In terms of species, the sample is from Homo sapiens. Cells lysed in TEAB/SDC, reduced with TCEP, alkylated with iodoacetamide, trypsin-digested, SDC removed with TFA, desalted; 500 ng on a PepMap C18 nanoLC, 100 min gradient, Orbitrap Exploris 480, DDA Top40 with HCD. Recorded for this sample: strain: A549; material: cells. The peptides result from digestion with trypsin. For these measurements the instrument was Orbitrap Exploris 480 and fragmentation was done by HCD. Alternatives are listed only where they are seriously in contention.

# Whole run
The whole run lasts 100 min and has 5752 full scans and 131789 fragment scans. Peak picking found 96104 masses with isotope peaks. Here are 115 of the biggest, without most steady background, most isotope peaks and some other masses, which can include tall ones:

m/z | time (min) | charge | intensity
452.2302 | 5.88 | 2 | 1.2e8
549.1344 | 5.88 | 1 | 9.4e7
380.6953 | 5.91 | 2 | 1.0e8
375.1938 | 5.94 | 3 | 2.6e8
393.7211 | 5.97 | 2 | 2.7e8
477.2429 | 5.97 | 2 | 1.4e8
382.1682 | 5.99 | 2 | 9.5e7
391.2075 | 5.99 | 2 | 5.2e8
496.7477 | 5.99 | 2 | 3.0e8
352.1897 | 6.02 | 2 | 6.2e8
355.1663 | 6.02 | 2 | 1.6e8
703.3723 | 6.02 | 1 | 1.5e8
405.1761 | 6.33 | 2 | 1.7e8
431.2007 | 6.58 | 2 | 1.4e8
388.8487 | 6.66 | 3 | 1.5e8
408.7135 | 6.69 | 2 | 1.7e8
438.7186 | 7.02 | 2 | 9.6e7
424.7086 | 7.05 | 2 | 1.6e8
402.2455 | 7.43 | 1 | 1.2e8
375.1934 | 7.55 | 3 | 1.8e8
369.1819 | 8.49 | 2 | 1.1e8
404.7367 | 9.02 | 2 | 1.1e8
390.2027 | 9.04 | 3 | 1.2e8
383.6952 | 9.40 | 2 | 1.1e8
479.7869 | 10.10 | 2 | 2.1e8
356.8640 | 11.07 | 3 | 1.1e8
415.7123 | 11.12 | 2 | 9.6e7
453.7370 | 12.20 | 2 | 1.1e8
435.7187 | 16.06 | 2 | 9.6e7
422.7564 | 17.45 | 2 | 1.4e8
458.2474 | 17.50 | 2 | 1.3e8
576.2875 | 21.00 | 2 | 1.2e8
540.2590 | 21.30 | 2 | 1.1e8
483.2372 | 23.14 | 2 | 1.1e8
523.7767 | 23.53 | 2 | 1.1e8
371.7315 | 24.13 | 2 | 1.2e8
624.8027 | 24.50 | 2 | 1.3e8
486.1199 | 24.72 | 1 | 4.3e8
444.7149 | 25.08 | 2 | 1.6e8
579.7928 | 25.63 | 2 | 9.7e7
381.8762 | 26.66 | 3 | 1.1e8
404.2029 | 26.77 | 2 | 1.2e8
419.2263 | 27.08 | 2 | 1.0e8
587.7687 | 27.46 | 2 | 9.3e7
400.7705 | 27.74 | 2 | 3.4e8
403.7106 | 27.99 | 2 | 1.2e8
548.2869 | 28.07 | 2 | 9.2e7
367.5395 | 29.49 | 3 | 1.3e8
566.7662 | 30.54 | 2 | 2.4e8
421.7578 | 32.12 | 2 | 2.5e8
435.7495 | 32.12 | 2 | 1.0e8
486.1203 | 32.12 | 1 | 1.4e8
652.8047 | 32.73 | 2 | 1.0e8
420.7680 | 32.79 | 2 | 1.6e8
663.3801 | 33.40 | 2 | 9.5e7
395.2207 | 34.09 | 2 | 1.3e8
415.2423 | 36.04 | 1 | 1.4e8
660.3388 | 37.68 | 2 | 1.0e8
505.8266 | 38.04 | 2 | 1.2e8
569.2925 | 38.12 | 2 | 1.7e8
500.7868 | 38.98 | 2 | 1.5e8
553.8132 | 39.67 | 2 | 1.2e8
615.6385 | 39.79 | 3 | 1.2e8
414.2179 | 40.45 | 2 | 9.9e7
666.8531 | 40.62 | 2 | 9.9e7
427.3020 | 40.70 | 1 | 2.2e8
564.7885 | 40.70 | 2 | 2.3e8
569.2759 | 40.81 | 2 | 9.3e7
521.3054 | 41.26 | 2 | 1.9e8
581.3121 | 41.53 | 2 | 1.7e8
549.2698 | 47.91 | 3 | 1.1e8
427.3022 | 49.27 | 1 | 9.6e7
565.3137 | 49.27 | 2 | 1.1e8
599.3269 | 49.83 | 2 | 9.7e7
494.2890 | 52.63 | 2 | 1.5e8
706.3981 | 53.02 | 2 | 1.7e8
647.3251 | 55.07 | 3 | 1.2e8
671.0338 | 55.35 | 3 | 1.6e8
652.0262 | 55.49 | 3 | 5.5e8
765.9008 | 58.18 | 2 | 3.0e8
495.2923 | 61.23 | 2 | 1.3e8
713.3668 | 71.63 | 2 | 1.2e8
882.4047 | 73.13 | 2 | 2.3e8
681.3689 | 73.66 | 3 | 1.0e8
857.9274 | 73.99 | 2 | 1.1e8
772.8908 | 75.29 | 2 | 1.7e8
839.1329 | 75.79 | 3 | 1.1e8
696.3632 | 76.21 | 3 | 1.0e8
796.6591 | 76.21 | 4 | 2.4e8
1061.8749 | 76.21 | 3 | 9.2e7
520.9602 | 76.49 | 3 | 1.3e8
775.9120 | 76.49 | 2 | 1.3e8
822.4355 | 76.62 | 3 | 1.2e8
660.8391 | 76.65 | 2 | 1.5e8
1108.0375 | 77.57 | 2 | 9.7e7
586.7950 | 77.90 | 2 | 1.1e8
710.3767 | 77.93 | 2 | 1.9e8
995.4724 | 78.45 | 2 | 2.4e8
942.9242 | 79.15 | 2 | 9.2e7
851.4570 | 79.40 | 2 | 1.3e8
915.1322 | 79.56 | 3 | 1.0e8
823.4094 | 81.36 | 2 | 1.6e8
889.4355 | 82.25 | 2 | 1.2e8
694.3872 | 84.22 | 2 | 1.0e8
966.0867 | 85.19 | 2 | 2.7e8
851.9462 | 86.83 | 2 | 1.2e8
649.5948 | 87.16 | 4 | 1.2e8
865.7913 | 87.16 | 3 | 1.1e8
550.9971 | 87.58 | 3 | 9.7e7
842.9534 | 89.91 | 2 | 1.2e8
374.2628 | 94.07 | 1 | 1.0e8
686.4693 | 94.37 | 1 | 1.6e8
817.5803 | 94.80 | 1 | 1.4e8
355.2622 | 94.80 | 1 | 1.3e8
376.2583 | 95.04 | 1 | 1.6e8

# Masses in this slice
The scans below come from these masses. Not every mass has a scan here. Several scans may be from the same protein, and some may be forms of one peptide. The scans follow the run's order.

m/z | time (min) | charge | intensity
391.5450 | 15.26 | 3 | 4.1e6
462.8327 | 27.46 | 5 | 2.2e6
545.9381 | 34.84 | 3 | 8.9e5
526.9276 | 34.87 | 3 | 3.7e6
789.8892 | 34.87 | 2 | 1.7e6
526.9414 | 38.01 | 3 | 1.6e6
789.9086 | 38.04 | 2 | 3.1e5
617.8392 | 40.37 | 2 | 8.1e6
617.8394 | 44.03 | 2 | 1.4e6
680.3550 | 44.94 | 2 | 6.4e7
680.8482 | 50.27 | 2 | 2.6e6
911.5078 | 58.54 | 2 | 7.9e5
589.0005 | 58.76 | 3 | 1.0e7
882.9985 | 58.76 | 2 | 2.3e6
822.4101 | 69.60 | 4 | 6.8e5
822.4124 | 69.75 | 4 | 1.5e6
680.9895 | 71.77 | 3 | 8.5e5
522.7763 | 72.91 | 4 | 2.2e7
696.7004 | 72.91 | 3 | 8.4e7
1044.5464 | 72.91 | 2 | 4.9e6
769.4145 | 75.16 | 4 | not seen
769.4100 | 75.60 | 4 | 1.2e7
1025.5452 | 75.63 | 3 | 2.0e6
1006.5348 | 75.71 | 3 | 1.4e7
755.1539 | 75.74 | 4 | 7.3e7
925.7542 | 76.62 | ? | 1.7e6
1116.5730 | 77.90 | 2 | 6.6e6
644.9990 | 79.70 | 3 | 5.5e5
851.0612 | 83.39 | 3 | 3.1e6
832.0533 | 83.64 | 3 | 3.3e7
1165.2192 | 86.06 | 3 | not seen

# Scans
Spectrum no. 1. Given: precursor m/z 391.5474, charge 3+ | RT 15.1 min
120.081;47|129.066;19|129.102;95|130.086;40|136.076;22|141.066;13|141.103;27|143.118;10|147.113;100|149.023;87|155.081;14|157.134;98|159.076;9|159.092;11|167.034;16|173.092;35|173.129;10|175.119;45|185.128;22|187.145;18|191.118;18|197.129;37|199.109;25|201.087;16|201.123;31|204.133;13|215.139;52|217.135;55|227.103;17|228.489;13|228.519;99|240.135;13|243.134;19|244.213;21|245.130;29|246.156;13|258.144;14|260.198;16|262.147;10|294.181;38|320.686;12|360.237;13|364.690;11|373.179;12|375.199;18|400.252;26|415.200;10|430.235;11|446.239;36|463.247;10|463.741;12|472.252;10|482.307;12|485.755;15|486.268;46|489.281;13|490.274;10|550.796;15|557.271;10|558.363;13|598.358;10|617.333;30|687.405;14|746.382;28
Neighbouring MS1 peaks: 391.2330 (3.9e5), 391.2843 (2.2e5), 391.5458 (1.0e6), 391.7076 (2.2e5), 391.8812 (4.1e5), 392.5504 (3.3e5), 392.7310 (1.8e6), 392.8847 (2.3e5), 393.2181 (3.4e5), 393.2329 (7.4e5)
ID: KQGLDPASQTK
P(correct): 0.70
Assignments: 120.081 = b2-H2O++ | 129.102 = y1-H2O | 130.086 = y1-NH3 | 147.113 = y1 | 240.135 = b2-NH3 | 430.235 = y8++ | 463.247 = y4 | 746.382 = y7

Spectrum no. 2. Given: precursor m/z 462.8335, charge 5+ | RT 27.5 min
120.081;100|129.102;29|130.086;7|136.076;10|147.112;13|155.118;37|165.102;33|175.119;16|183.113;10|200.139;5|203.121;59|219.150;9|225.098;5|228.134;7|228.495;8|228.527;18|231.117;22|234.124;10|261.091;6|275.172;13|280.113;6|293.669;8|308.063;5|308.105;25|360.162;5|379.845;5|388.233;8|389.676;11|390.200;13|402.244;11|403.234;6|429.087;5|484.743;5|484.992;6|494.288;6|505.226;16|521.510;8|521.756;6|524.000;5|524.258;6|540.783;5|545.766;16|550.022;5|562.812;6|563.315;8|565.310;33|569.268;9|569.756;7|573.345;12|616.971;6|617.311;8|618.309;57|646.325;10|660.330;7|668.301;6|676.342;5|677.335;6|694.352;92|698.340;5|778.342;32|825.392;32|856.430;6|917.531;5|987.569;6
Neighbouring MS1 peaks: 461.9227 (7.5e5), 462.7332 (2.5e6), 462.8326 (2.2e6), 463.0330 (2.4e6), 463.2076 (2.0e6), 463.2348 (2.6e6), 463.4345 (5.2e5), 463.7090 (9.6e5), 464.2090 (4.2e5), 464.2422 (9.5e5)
ID: LNFSHGTHEYHAETIK(cam)NVR
P(correct): 0.40
Assignments: 120.081 = imm. F | 136.076 = imm. Y | 175.119 = y1 | 200.139 = a2 | 228.134 = b2 | 388.233 = y3 | 494.288 = y8++ | 562.812 = y9++ | 563.315 = y9++ isotope | 573.345 = y4 | 616.971 = y15+++ | 617.311 = y15+++ isotope | 856.430 = y14++ | 987.569 = y8

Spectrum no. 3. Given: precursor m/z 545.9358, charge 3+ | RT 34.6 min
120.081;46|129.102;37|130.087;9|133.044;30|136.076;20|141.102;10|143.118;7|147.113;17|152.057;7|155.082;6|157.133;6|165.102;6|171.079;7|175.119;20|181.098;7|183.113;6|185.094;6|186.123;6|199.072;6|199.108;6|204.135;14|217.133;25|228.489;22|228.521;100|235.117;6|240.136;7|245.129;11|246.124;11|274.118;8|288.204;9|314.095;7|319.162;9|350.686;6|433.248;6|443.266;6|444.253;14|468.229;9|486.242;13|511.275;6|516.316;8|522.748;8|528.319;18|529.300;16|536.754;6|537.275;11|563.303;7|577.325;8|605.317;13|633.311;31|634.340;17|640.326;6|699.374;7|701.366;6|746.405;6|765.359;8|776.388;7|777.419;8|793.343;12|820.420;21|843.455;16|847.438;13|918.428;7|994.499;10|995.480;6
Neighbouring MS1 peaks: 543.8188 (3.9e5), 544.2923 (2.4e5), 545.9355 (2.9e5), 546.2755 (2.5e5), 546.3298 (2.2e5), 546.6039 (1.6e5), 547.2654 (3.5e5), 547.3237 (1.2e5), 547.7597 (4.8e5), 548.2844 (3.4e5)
ID: RNQSFC(cam)PTVNLD(cam)K
P(correct): 0.75
Assignments: 120.081 = imm. F | 129.102 = y1-H2O | 130.087 = y1-NH3 | 133.044 = imm. C(cam) | 147.113 = y1 | 319.162 = y2 | 468.229 = b4-H2O | 486.242 = b4 | 536.754 = b9-H2O++ | 605.317 = a5 | 633.311 = b5 | 746.405 = y6 | 793.343 = b6 | 843.455 = y7

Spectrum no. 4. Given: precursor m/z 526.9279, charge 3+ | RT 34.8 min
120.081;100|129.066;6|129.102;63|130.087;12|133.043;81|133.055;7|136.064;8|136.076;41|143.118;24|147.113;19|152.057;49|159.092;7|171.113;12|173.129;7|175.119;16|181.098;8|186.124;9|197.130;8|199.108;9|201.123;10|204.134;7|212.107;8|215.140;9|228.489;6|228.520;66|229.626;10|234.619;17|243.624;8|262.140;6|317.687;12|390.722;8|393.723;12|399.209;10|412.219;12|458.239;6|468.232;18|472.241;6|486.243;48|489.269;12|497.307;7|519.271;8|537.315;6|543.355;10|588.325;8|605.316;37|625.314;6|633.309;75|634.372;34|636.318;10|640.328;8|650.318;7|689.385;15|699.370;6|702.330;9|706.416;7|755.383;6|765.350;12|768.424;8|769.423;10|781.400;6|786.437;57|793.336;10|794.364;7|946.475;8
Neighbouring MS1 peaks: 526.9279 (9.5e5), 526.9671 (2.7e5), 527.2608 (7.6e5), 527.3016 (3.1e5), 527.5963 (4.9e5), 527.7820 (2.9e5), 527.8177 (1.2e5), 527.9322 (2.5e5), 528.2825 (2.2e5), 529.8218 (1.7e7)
ID: RNQSFC(cam)PTVNLDK
P(correct): 0.99
Assignments: 120.081 = imm. F | 129.102 = y1-H2O | 130.087 = y1-NH3 | 133.043 = imm. C(cam) | 147.113 = y1 | 171.113 = int PT-CO | 173.129 = int TV-CO | 181.098 = int PT-H2O | 199.108 = int PT | 201.123 = int TV | 234.619 = b4-H2O++ | 243.624 = b4++ | 262.140 = y2 | 393.723 = y7++ | 399.209 = b3 | 412.219 = int PTVN | 468.232 = b4-H2O | 472.241 = y4-NH3 | 486.243 = b4 | 489.269 = y4 | 605.316 = a5 | 633.309 = b5 | 640.328 = int PTVNLD | 650.318 = b11-H2O++ | 689.385 = y6 | 765.350 = a6 | 768.424 = y7-H2O | 769.423 = y7-NH3 | 786.437 = y7 | 793.336 = b6 | 946.475 = y8

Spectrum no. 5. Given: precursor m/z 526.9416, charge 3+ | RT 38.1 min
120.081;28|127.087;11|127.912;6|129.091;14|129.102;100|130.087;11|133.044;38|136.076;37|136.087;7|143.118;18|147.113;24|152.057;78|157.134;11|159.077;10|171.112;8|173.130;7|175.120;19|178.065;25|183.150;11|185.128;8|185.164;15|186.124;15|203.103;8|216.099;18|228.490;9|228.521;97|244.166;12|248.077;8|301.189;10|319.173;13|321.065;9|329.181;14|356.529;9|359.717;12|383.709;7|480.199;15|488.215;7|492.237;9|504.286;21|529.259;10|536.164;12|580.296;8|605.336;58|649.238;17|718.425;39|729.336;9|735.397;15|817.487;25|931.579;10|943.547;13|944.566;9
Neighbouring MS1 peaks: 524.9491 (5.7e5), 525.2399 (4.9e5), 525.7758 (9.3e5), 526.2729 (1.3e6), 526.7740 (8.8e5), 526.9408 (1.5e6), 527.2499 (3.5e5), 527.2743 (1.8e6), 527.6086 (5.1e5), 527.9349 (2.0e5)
ID: C(cam)C(cam)SGAIIVLTK(cam)SGR
P(correct): 0.90
Assignments: 133.044 = a1 | 175.120 = y1 | 216.099 = int SGA | 319.173 = y3 | 321.065 = b2 | 329.181 = int SGAI | 359.717 = y6++ | 504.286 = y4 | 536.164 = b5 | 605.336 = y5 | 649.238 = b6 | 718.425 = y6 | 817.487 = y7

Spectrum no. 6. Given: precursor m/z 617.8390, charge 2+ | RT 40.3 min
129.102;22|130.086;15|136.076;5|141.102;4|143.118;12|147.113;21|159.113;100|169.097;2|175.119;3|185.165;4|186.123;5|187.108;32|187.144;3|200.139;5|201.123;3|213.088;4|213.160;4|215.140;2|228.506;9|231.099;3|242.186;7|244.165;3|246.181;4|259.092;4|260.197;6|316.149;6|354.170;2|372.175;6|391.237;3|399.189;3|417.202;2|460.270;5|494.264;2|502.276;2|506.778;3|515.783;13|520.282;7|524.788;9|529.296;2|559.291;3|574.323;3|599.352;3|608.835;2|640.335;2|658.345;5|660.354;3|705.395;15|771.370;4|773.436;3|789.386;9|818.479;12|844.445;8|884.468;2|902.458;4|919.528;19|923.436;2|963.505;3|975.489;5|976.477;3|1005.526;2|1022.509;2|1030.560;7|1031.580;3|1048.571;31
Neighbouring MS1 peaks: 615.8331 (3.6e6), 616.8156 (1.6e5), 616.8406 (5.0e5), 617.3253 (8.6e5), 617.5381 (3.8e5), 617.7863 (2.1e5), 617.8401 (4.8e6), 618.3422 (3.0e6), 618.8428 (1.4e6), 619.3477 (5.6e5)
ID: SVETLK(cam)EMIK
P(correct): 0.70
Assignments: 129.102 = y1-H2O | 130.086 = y1-NH3 | 147.113 = y1 | 159.113 = a2 | 169.097 = b2-H2O | 187.108 = b2 | 187.144 = int TL-CO | 213.088 = int ET-H2O | 215.140 = int TL | 231.099 = int ET | 242.186 = y2-H2O | 260.197 = y2 | 316.149 = b3 | 391.237 = y3 | 399.189 = b4-H2O | 417.202 = b4 | 460.270 = y7++ | 502.276 = y4-H2O | 515.783 = y8-H2O++ | 520.282 = y4 | 524.788 = y8++ | 529.296 = int ETLK(cam) | 559.291 = int LK(cam)EM | 574.323 = y9++ | 608.835 = precursor-H2O++ | 705.395 = y5 | 818.479 = y6 | 844.445 = b7 | 919.528 = y7 | 975.489 = b8 | 1030.560 = y8-H2O | 1048.571 = y8

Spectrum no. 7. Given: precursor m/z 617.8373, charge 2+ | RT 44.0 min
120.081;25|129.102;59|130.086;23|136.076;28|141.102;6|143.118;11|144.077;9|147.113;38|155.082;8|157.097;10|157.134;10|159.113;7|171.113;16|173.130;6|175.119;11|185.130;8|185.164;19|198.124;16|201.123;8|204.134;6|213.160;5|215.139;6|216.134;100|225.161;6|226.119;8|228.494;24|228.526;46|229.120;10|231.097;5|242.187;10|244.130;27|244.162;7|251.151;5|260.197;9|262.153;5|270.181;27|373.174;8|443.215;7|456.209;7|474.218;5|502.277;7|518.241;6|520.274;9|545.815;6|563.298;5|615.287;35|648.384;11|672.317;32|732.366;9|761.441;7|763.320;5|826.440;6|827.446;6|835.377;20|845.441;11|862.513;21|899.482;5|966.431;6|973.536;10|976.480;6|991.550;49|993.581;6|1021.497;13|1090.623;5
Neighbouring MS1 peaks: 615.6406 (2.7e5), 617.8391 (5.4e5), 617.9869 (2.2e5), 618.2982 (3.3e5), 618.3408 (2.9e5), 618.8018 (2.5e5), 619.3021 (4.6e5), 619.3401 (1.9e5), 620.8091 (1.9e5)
ID: (cam)-SVETLKEMIK
P(correct): 0.85
Assignments: 129.102 = y1-H2O | 130.086 = y1-NH3 | 147.113 = y1 | 216.134 = a2 | 226.119 = b2-H2O | 242.187 = y2-H2O | 244.130 = b2 | 260.197 = y2 | 373.174 = b3 | 456.209 = b4-H2O | 474.218 = b4 | 502.277 = y4-H2O | 520.274 = y4 | 545.815 = y9++ | 648.384 = y5 | 826.440 = b7-H2O | 827.446 = b7-H2O isotope | 862.513 = y7 | 973.536 = y8-H2O | 991.550 = y8 | 1090.623 = y9

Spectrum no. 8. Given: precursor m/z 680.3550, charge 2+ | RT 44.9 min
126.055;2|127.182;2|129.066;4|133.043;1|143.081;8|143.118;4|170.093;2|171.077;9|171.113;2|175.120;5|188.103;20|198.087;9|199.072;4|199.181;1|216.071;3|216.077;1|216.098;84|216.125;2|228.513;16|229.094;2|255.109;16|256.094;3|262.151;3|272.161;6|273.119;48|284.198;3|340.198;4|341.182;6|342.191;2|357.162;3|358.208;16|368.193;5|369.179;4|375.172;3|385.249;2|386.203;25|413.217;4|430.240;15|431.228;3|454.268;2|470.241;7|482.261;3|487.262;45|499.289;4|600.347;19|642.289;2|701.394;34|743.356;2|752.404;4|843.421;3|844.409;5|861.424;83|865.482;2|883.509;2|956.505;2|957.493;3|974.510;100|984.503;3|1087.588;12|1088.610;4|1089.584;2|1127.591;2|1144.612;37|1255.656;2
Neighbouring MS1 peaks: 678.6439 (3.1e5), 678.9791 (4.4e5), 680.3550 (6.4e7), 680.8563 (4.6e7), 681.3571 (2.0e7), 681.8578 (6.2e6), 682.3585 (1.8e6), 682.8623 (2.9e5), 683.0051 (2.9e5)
ID: NTGIIC(cam)TIGPASR
P(correct): 0.99
Assignments: 133.043 = imm. C(cam) | 143.118 = int GI-CO | 171.113 = int GI | 175.120 = y1 | 188.103 = a2 | 198.087 = b2-H2O | 199.072 = b2-NH3 | 216.098 = b2 | 255.109 = b3-H2O | 256.094 = b3-NH3 | 262.151 = y2 | 272.161 = int TGI | 273.119 = b3 | 284.198 = int GII | 358.208 = a4 | 368.193 = b4-H2O | 369.179 = b4-NH3 | 375.172 = int IC(cam)T | 386.203 = b4 | 413.217 = y4-NH3 | 430.240 = y4 | 482.261 = b5-NH3 | 487.262 = y5 | 499.289 = b5 | 600.347 = y6 | 642.289 = b6-NH3 | 701.394 = y7 | 843.421 = y8-H2O | 861.424 = y8 | 956.505 = y9-H2O | 974.510 = y9 | 1087.588 = y10 | 1127.591 = y11-NH3 | 1144.612 = y11

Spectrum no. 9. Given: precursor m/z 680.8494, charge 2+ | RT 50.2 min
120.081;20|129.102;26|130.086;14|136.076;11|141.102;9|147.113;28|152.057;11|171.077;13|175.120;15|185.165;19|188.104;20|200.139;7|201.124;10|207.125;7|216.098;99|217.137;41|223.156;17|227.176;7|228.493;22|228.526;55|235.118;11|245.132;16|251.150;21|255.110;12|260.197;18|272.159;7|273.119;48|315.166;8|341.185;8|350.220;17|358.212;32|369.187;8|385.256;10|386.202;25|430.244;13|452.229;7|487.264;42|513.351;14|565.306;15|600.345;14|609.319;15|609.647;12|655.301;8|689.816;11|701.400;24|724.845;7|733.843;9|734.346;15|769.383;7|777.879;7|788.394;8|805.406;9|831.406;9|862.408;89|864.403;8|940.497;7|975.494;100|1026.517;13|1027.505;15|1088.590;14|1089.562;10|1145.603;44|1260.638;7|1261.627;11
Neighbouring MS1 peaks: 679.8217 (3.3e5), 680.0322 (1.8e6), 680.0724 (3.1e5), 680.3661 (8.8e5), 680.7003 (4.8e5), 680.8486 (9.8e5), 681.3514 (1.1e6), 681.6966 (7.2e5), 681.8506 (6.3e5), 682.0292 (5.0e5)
ID: no confident match

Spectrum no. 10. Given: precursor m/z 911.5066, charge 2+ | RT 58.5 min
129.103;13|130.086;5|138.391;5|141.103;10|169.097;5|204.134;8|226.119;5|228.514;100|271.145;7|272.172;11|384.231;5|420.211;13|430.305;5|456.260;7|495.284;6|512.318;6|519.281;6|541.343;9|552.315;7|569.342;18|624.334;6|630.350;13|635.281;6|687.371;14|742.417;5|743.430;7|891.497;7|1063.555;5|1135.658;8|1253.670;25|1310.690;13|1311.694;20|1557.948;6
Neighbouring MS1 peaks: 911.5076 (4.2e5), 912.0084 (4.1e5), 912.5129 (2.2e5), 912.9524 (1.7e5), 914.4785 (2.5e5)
ID: KGVNLPGAAVDLPAVSE(cam)K
P(correct): 0.10
Runners-up: K(cam)GVNLPGAAVDLPAVSEK, probability 0.10; KGVNLPGAAVDLPAVSEK(cam), probability 0.05; (cam)-KGVNLPGAAVDLPAVSEK, probability 0.05
Assignments (first sequence): 129.103 = y1-H2O | 130.086 = y1-NH3 | 169.097 = b2-NH3 | 420.211 = y3 | 512.318 = b5 | 519.281 = y4 | 687.371 = y6 | 1135.658 = b12 | 1310.690 = y13 | 1311.694 = y13 isotope

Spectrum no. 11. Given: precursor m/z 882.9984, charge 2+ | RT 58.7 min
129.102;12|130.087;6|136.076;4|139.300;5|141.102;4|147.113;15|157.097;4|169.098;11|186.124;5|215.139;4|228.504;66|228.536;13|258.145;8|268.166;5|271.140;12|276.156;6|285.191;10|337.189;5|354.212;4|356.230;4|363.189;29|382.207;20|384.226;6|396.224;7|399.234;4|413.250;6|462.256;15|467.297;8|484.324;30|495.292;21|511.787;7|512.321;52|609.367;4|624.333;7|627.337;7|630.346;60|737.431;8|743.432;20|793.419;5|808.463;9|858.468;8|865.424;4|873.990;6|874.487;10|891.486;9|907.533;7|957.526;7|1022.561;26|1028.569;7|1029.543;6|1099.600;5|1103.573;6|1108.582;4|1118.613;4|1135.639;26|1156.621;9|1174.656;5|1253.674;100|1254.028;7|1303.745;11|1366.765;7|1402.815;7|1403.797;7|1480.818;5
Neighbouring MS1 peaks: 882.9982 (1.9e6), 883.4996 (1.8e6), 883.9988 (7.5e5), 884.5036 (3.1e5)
ID: KGVNLPGAAVDLPAVSEK
P(correct): 0.99
Assignments: 129.102 = y1-H2O | 130.087 = y1-NH3 | 147.113 = y1 | 157.097 = int GV | 169.098 = b2-NH3 | 186.124 = b2 | 258.145 = y2-H2O | 268.166 = b3-NH3 | 271.140 = int GVN | 276.156 = y2 | 285.191 = b3 | 363.189 = y3 | 382.207 = b4-NH3 | 384.226 = int GVNL | 396.224 = b9-NH3++ | 399.234 = b4 | 462.256 = y4 | 484.324 = a5 | 495.292 = b5-NH3 | 511.787 = b11++ | 512.321 = b5 | 609.367 = b6 | 627.337 = y13++ | 630.346 = y6 | 737.431 = b8 | 743.432 = y7 | 808.463 = b9 | 858.468 = y8 | 873.990 = precursor-H2O++ | 874.487 = precursor-NH3++ | 907.533 = b10 | 957.526 = y9 | 1022.561 = b11 | 1028.569 = y10 | 1099.600 = y11 | 1118.613 = b12-NH3 | 1135.639 = b12 | 1156.621 = y12 | 1253.674 = y13 | 1303.745 = b14 | 1366.765 = y14 | 1402.815 = b15 | 1480.818 = y15

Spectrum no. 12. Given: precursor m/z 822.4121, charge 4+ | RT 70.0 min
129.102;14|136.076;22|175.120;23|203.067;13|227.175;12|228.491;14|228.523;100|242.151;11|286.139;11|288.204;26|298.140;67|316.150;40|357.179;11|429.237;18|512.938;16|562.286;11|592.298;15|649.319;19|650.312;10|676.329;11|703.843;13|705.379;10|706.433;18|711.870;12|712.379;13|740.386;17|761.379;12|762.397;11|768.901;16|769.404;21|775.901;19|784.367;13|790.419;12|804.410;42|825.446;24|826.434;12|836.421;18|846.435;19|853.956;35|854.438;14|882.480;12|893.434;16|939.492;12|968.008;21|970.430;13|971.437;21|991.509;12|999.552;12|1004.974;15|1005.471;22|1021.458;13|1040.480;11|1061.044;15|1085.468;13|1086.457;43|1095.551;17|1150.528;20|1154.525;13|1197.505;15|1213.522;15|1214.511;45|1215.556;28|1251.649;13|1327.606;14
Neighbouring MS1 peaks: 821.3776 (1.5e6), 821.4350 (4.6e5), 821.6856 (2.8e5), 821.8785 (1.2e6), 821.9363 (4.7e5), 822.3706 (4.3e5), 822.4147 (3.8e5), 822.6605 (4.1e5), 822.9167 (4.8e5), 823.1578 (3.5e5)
ID: KPRPTRAEGSDVANAVLDGADC(cam)IMLSGE(cam)TAK
P(correct): 0.20
Runners-up: KPRPTRAEGSDVANAVLDGADC(cam)IMLSGETAK(cam), probability 0.05
Assignments (first sequence): 129.102 = y1-H2O | 316.150 = y6-H2O++ | 562.286 = y5 | 649.319 = y6 | 740.386 = b14++ | 762.397 = y7 | 775.901 = b15++ | 825.446 = b16++ | 893.434 = y8 | 939.492 = b18++ | 968.008 = b19++ | 1061.044 = b21++

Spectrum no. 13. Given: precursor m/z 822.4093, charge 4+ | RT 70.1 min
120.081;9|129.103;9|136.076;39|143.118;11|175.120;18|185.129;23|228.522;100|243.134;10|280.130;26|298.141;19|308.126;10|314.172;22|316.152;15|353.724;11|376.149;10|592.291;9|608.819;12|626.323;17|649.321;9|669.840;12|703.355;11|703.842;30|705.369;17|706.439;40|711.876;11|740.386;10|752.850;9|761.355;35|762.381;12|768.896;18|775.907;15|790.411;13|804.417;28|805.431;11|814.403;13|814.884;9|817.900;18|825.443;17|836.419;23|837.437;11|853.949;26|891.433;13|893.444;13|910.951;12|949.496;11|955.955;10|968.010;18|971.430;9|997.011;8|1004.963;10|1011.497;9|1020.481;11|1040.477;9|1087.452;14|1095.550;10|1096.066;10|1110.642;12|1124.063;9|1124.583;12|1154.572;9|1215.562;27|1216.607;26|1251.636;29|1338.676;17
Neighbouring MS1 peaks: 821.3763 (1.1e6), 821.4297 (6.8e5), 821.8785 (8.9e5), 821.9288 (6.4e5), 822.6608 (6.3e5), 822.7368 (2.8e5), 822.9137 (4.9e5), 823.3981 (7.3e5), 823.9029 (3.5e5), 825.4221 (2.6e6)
ID: KPRPTRAEGSD(cam)VANAVLDGADC(cam)IMLSGETAK
P(correct): 0.10
Runners-up: KPRPTRAE(cam)GSDVANAVLDGADC(cam)IMLSGETAK, probability 0.10; K(cam)PRPTRAEGSDVANAVLDGADC(cam)IMLSGETAK, probability 0.10
Assignments (first sequence): 129.103 = y1-H2O | 592.291 = y6 | 703.355 = b13-NH3++ | 705.369 = y7 | 711.876 = b13++ | 768.896 = b14++ | 804.417 = b15++ | 817.900 = precursor-H2O++++ | 836.419 = y8 | 853.949 = b16++ | 949.496 = y9 | 968.010 = b18++

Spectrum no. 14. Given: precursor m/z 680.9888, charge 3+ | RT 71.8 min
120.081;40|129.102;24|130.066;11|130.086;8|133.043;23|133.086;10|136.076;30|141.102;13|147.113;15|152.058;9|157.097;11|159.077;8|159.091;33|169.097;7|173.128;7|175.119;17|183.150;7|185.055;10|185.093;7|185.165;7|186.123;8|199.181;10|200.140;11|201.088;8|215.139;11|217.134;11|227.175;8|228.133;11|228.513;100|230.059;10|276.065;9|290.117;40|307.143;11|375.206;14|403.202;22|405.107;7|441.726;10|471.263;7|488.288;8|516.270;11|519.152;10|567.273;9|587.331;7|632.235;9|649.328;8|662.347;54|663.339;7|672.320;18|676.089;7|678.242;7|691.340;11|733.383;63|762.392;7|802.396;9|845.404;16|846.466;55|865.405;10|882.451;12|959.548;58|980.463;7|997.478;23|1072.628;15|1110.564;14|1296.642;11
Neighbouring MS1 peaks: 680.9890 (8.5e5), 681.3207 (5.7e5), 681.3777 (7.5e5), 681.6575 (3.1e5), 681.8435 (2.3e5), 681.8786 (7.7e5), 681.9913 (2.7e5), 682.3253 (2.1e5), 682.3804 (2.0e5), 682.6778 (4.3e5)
ID: C(cam)DENILWLDYK(cam)NIC(cam)K
P(correct): 0.70
Assignments: 129.102 = y1-H2O | 130.086 = y1-NH3 | 133.043 = a1 | 136.076 = imm. Y | 147.113 = y1 | 159.091 = imm. W | 276.065 = b2 | 290.117 = y2-NH3 | 307.143 = y2 | 403.202 = y3-NH3 | 405.107 = b3 | 441.726 = y6++ | 519.152 = b4 | 632.235 = b5 | 882.451 = y6 | 997.478 = y7 | 1110.564 = y8 | 1296.642 = y9

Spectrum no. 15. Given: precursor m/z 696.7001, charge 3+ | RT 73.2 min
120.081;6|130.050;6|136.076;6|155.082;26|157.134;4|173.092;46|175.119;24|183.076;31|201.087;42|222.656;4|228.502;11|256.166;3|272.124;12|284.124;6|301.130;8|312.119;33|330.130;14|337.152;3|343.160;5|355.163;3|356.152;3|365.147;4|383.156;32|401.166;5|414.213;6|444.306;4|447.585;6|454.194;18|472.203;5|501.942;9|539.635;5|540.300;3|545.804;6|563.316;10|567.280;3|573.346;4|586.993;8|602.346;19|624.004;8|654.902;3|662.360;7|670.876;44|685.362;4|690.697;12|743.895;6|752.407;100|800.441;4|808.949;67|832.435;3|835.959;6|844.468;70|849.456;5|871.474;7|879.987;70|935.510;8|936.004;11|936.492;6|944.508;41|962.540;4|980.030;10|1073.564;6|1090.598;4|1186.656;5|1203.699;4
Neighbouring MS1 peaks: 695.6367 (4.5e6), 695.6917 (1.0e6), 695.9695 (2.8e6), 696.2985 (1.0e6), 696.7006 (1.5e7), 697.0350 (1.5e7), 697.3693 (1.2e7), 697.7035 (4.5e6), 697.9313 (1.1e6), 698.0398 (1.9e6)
ID: EAEAAIYHLQLFEELRR
P(correct): 0.99
Assignments: 120.081 = imm. F | 136.076 = imm. Y | 173.092 = a2 | 175.119 = y1 | 183.076 = b2-H2O | 201.087 = b2 | 222.656 = y3++ | 256.166 = int AAI | 272.124 = int AEA | 301.130 = int YH | 312.119 = b3-H2O | 330.130 = b3 | 343.160 = int AEAA | 383.156 = b4-H2O | 401.166 = b4 | 414.213 = int IYH | 444.306 = y3 | 454.194 = b5-H2O | 472.203 = b5 | 545.804 = y8++ | 567.280 = b6-H2O | 573.346 = y4 | 586.993 = y14+++ | 602.346 = y9++ | 662.360 = y10-NH3++ | 670.876 = y10++ | 685.362 = y5-NH3 | 690.697 = precursor-H2O+++ | 743.895 = y11-NH3++ | 752.407 = y11++ | 800.441 = y12-NH3++ | 808.949 = y12++ | 832.435 = y6-NH3 | 835.959 = y13-NH3++ | 844.468 = y13++ | 849.456 = y6 | 871.474 = y14-NH3++ | 879.987 = y14++ | 935.510 = y15-H2O++ | 936.004 = y15-H2O++ isotope | 944.508 = y15++ | 962.540 = y7 | 980.030 = y16++ | 1073.564 = y8-NH3 | 1090.598 = y8 | 1186.656 = y9-NH3

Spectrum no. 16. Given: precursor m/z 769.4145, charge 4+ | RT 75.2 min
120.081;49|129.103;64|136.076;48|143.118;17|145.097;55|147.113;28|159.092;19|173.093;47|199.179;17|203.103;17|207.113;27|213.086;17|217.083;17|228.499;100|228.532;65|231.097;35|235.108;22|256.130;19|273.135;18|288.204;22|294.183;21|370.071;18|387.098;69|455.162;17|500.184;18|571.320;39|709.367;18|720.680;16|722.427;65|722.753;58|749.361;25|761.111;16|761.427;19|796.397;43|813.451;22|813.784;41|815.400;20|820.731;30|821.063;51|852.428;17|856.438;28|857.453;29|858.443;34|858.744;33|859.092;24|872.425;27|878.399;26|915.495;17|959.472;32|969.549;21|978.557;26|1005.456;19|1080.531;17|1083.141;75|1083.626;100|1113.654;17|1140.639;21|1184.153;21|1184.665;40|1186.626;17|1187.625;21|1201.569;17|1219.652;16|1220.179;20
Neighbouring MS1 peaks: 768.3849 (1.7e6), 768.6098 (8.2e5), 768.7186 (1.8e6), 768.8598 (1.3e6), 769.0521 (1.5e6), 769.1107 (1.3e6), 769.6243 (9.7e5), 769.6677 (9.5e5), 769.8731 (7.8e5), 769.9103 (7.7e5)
ID: no peptide assigned

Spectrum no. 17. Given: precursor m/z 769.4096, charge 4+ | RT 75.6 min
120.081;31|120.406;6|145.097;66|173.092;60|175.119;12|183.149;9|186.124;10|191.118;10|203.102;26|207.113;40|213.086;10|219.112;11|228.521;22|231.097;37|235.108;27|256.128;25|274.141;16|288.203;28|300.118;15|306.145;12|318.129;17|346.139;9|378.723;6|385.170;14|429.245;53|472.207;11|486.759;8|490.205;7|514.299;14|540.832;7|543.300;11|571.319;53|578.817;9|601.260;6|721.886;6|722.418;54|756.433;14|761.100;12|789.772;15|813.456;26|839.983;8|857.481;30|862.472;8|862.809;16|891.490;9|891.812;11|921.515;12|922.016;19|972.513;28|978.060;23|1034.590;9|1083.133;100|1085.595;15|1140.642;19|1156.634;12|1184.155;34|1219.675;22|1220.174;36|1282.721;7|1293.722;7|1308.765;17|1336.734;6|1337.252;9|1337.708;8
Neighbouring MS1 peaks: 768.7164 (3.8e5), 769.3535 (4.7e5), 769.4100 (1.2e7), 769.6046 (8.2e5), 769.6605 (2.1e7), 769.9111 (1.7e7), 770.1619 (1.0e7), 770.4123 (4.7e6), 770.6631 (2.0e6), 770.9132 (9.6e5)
ID: TATESFASDPILYRPVAVALDTK(cam)GPEIR
P(correct): 0.90
Assignments: 120.081 = imm. F | 145.097 = a2 | 173.092 = b2 | 175.119 = y1 | 191.118 = int FA-CO | 203.102 = int TE-CO | 207.113 = int SF-CO | 213.086 = int DP | 219.112 = int FA | 231.097 = int TE | 235.108 = int SF | 256.128 = b3-H2O | 274.141 = b3 | 288.203 = y2 | 300.118 = int SDP | 306.145 = int SFA | 318.129 = int TES | 378.723 = y6++ | 385.170 = b4-H2O | 429.245 = y7++ | 472.207 = b5-H2O | 486.759 = y8++ | 514.299 = y4 | 543.300 = y9++ | 571.319 = y5 | 578.817 = y10++ | 722.418 = y19+++ | 756.433 = y6 | 789.772 = y21+++ | 813.456 = y22+++ | 839.983 = y15++ | 857.481 = y7 | 862.472 = y23+++ | 862.809 = y23+++ isotope | 891.490 = y24+++ | 921.515 = y16++ | 922.016 = y16++ isotope | 972.513 = y8 | 978.060 = y17++ | 1034.590 = y18++ | 1083.133 = y19++ | 1085.595 = y9 | 1140.642 = y20++ | 1156.634 = y10 | 1184.155 = y21++ | 1219.675 = y22++ | 1220.174 = y22++ isotope | 1336.734 = y24++

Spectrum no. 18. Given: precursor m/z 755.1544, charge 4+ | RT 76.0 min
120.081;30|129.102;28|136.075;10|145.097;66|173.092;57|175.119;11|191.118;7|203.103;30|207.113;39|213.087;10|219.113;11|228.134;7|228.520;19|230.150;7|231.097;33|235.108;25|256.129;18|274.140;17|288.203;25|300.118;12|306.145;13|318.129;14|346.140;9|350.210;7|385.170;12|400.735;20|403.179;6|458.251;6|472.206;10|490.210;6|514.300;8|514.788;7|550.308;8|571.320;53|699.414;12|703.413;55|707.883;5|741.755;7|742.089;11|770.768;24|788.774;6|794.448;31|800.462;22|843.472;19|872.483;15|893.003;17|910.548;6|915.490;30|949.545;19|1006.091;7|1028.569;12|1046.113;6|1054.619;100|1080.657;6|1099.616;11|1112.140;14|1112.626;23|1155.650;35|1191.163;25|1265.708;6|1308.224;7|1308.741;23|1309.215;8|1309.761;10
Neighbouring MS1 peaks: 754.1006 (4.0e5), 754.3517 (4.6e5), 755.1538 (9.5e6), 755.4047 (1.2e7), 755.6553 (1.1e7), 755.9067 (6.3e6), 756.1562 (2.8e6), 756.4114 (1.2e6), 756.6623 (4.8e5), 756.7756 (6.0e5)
Relative to scan 17, the neutral mass is about 57.02 Da lighter. Recurring here: scan 17's b2, b3, y1, y2, y4 and y5. Shifted by that mass, divided by the ion's charge: scan 17's y6 to 699.414, y6++ to 350.210, y7 to 800.462, y7++ to 400.735, y8 to 915.490.
ID: TATESFASDPILYRPVAVALDTKGPEIR
P(correct): 0.99
Assignments: 120.081 = imm. F | 136.075 = imm. Y | 145.097 = a2 | 173.092 = b2 | 175.119 = y1 | 191.118 = int FA-CO | 203.103 = int TE-CO | 207.113 = int SF-CO | 213.087 = int DP | 219.113 = int FA | 230.150 = int TK | 231.097 = int TE | 235.108 = int SF | 256.129 = b3-H2O | 274.140 = b3 | 288.203 = y2 | 300.118 = int SDP | 306.145 = int SFA | 318.129 = int TES | 350.210 = y6++ | 385.170 = b4-H2O | 400.735 = y7++ | 403.179 = b4 | 458.251 = y8++ | 472.206 = b5-H2O | 490.210 = b5 | 514.300 = y4 | 514.788 = y9++ | 550.308 = y10++ | 571.320 = y5 | 699.414 = y6 | 703.413 = y19+++ | 741.755 = y20+++ | 742.089 = y20+++ isotope | 770.768 = y21+++ | 794.448 = y22+++ | 800.462 = y7 | 843.472 = y23+++ | 872.483 = y24+++ | 893.003 = y16++ | 915.490 = y8 | 949.545 = y17++ | 1006.091 = y18++ | 1028.569 = y9 | 1046.113 = y19-NH3++ | 1054.619 = y19++ | 1099.616 = y10 | 1112.140 = y20++ | 1155.650 = y21++ | 1191.163 = y22++ | 1308.224 = y24++

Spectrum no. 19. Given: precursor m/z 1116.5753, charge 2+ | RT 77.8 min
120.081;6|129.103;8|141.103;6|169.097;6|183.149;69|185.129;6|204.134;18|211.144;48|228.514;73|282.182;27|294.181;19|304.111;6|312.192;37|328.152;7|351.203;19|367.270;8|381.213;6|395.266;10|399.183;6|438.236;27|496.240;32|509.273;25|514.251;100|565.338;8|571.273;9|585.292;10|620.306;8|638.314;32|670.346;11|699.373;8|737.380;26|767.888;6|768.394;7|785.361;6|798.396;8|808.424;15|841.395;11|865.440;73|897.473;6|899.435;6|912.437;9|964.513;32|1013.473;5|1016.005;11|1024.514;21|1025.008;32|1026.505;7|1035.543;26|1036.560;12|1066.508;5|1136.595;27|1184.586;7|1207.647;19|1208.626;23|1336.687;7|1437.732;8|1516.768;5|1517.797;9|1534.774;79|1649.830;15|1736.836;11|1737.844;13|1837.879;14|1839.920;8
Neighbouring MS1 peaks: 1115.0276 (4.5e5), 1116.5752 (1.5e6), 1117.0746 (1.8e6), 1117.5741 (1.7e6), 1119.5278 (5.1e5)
ID: no reliable match

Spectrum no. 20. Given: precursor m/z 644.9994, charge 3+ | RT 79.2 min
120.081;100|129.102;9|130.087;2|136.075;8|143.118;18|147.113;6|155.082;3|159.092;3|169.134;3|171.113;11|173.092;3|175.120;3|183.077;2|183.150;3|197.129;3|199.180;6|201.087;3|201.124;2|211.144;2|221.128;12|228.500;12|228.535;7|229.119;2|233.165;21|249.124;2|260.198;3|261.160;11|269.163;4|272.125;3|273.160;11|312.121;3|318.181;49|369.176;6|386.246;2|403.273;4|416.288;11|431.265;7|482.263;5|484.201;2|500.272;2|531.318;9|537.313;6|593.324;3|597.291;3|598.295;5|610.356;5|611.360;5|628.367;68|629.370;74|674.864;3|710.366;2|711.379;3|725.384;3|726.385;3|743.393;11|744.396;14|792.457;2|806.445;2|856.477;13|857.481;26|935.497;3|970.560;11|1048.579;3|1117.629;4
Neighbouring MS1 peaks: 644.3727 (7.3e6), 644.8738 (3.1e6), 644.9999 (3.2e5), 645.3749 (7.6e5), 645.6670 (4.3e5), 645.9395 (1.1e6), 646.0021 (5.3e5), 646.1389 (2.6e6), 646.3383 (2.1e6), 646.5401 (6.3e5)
ID: EAEAAIYHLQ(deam)LFEELR
P(correct): 0.35
Assignments: 120.081 = imm. F | 136.075 = imm. Y | 173.092 = a2 | 175.120 = y1 | 183.077 = b2-H2O | 201.087 = b2 | 272.125 = int AEA | 312.121 = b3-H2O | 593.324 = y9++ | 674.864 = y10++ | 806.445 = y6 | 935.497 = y7 | 1048.579 = y8

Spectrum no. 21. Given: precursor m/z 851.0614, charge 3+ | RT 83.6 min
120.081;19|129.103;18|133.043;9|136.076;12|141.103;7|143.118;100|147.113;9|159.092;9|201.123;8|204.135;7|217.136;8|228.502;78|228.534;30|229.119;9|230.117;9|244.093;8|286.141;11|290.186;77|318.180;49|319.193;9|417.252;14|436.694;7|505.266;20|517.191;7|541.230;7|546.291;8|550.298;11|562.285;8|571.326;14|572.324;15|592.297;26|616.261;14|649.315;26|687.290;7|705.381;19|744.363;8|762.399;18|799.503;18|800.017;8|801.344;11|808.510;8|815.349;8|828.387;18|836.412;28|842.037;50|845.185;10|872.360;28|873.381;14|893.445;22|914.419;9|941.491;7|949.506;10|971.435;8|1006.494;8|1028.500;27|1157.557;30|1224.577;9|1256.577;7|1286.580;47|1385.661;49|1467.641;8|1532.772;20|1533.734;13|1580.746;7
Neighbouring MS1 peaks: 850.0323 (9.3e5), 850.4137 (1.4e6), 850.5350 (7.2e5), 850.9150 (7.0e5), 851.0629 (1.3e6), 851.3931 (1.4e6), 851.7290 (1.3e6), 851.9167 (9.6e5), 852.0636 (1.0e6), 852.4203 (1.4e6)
ID: (cam)-AEGSDVANAVLDGADC(cam)IMLSGETAK
P(correct): 0.30
Runners-up: AEGSD(cam)VANAVLDGADC(cam)IMLSGETAK, probability 0.20; AE(cam)GSDVANAVLDGADC(cam)IMLSGETAK, probability 0.20
Assignments (first sequence): 129.103 = y1-H2O | 133.043 = imm. C(cam) | 147.113 = y1 | 201.123 = y2-NH3 | 230.117 = a2 | 244.093 = int DGA | 286.141 = int DVA | 319.193 = y3 | 505.266 = y5 | 517.191 = b5 | 592.297 = y6 | 616.261 = b6 | 687.290 = b7 | 705.381 = y7 | 801.344 = b8 | 836.412 = y8 | 872.360 = b9 | 949.506 = y9 | 971.435 = b10 | 1224.577 = y11 | 1256.577 = b13 | 1467.641 = y14 | 1580.746 = y15

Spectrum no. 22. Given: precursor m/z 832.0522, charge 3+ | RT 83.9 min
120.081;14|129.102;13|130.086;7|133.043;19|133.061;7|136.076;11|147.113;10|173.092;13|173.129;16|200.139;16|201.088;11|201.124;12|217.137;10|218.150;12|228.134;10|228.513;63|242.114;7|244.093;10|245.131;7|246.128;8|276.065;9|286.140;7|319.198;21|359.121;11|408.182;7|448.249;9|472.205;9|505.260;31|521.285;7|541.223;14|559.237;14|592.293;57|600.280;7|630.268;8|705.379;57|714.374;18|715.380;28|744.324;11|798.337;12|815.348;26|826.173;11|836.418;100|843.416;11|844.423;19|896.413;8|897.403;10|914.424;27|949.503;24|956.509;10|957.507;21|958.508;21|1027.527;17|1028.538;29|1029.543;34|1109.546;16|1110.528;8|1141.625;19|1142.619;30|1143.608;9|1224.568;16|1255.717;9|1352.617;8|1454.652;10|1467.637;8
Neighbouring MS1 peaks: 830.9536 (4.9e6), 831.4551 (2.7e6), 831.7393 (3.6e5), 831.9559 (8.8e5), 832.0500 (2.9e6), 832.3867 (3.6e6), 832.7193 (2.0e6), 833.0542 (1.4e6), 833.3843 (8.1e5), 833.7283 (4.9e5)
ID: AEGSDVANAVLDGADC(cam)IMLSGETAK
P(correct): 0.99
Assignments: 129.102 = y1-H2O | 130.086 = y1-NH3 | 133.043 = imm. C(cam) | 147.113 = y1 | 173.092 = a2 | 200.139 = y2-H2O | 201.088 = b2 | 201.124 = y2-NH3 | 217.137 = int IM-CO | 218.150 = y2 | 244.093 = int DGA | 245.131 = int IM | 276.065 = int DC(cam) | 286.140 = int DVA | 319.198 = y3 | 359.121 = int DGAD | 448.249 = y4 | 505.260 = y5 | 541.223 = b6-H2O | 559.237 = b6 | 592.293 = y6 | 630.268 = b7 | 705.379 = y7 | 744.324 = b8 | 798.337 = b9-NH3 | 815.348 = b9 | 836.418 = y8 | 896.413 = b10-H2O | 897.403 = b10-NH3 | 914.424 = b10 | 949.503 = y9 | 1109.546 = y10 | 1110.528 = y22-NH3++ | 1224.568 = y11 | 1352.617 = y13 | 1467.637 = y14

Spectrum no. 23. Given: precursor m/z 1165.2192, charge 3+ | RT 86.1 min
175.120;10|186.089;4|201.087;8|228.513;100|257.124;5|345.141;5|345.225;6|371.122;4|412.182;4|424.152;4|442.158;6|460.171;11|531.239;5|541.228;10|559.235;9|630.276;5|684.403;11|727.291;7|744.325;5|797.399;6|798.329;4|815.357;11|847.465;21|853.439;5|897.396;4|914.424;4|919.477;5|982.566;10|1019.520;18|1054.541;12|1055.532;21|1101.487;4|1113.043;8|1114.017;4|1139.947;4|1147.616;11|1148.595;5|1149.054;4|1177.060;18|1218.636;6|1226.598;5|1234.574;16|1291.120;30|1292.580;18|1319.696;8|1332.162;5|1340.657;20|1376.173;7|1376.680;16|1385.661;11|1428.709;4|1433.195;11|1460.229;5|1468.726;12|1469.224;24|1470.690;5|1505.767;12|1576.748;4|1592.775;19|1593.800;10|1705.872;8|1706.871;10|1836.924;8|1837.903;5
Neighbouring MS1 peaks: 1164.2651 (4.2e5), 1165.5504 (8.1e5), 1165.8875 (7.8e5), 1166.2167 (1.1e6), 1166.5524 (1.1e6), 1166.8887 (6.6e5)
ID: unidentified

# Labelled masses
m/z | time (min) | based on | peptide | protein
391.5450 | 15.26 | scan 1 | KQGLDPASQTK (uncertain) | KLC2, if the peptide is right
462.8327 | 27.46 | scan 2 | LNFSHGTHEYHAETIK(cam)NVR (only a guess) | PKM, if the peptide is right
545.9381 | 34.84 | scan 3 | RNQSFC(cam)PTVNLD(cam)K (uncertain) | RPL27A, if the peptide is right
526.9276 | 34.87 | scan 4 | RNQSFC(cam)PTVNLDK | RPL27A
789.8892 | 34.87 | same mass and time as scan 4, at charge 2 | RNQSFC(cam)PTVNLDK | RPL27A
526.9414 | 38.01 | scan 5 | C(cam)C(cam)SGAIIVLTK(cam)SGR | PKM
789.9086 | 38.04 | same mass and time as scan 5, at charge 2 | C(cam)C(cam)SGAIIVLTK(cam)SGR | PKM
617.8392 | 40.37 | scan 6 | SVETLK(cam)EMIK (uncertain) | PKM, if the peptide is right
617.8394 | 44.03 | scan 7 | (cam)-SVETLKEMIK | PKM
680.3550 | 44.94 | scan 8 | NTGIIC(cam)TIGPASR | PKM
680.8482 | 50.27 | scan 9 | no label | -
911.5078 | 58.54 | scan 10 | KGVNLPGAAVDLPAVSE(cam)K (only a guess) | PKM, if the peptide is right
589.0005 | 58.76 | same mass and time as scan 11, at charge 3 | KGVNLPGAAVDLPAVSEK | PKM
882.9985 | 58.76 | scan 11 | KGVNLPGAAVDLPAVSEK | PKM
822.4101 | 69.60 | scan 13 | KPRPTRAEGSD(cam)VANAVLDGADC(cam)IMLSGETAK (only a guess) | PKM, if the peptide is right
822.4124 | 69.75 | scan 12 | KPRPTRAEGSDVANAVLDGADC(cam)IMLSGE(cam)TAK (only a guess) | PKM, if the peptide is right
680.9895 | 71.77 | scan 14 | C(cam)DENILWLDYK(cam)NIC(cam)K (uncertain) | PKM, if the peptide is right
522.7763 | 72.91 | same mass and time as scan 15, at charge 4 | EAEAAIYHLQLFEELRR | PKM
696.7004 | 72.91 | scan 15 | EAEAAIYHLQLFEELRR | PKM
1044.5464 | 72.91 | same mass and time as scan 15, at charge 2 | EAEAAIYHLQLFEELRR | PKM
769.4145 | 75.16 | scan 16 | no label | -
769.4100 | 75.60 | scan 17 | TATESFASDPILYRPVAVALDTK(cam)GPEIR | PKM
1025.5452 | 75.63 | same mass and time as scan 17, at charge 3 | TATESFASDPILYRPVAVALDTK(cam)GPEIR | PKM
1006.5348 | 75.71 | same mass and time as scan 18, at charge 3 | TATESFASDPILYRPVAVALDTKGPEIR | PKM
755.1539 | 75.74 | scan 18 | TATESFASDPILYRPVAVALDTKGPEIR | PKM
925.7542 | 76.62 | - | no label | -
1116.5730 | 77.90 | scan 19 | no label | -
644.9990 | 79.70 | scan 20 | EAEAAIYHLQ(deam)LFEELR (only a guess) | PKM, if the peptide is right
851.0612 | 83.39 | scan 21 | (cam)-AEGSDVANAVLDGADC(cam)IMLSGETAK (only a guess) | PKM, if the peptide is right
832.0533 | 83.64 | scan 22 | AEGSDVANAVLDGADC(cam)IMLSGETAK | PKM
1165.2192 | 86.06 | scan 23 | no label | -

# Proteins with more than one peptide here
- Scans 5, 7, 8, 11, 15, 17, 18 and 22: 7 peptides of Pyruvate kinase PKM (PKM, P14618). These scans cover residues 44-66, 93-120, 207-224, 343-367, 384-400 and 423-436 of its 531 residues. Scans 2, 6, 10, 12, 13, 14, 20 and 21 may belong here too.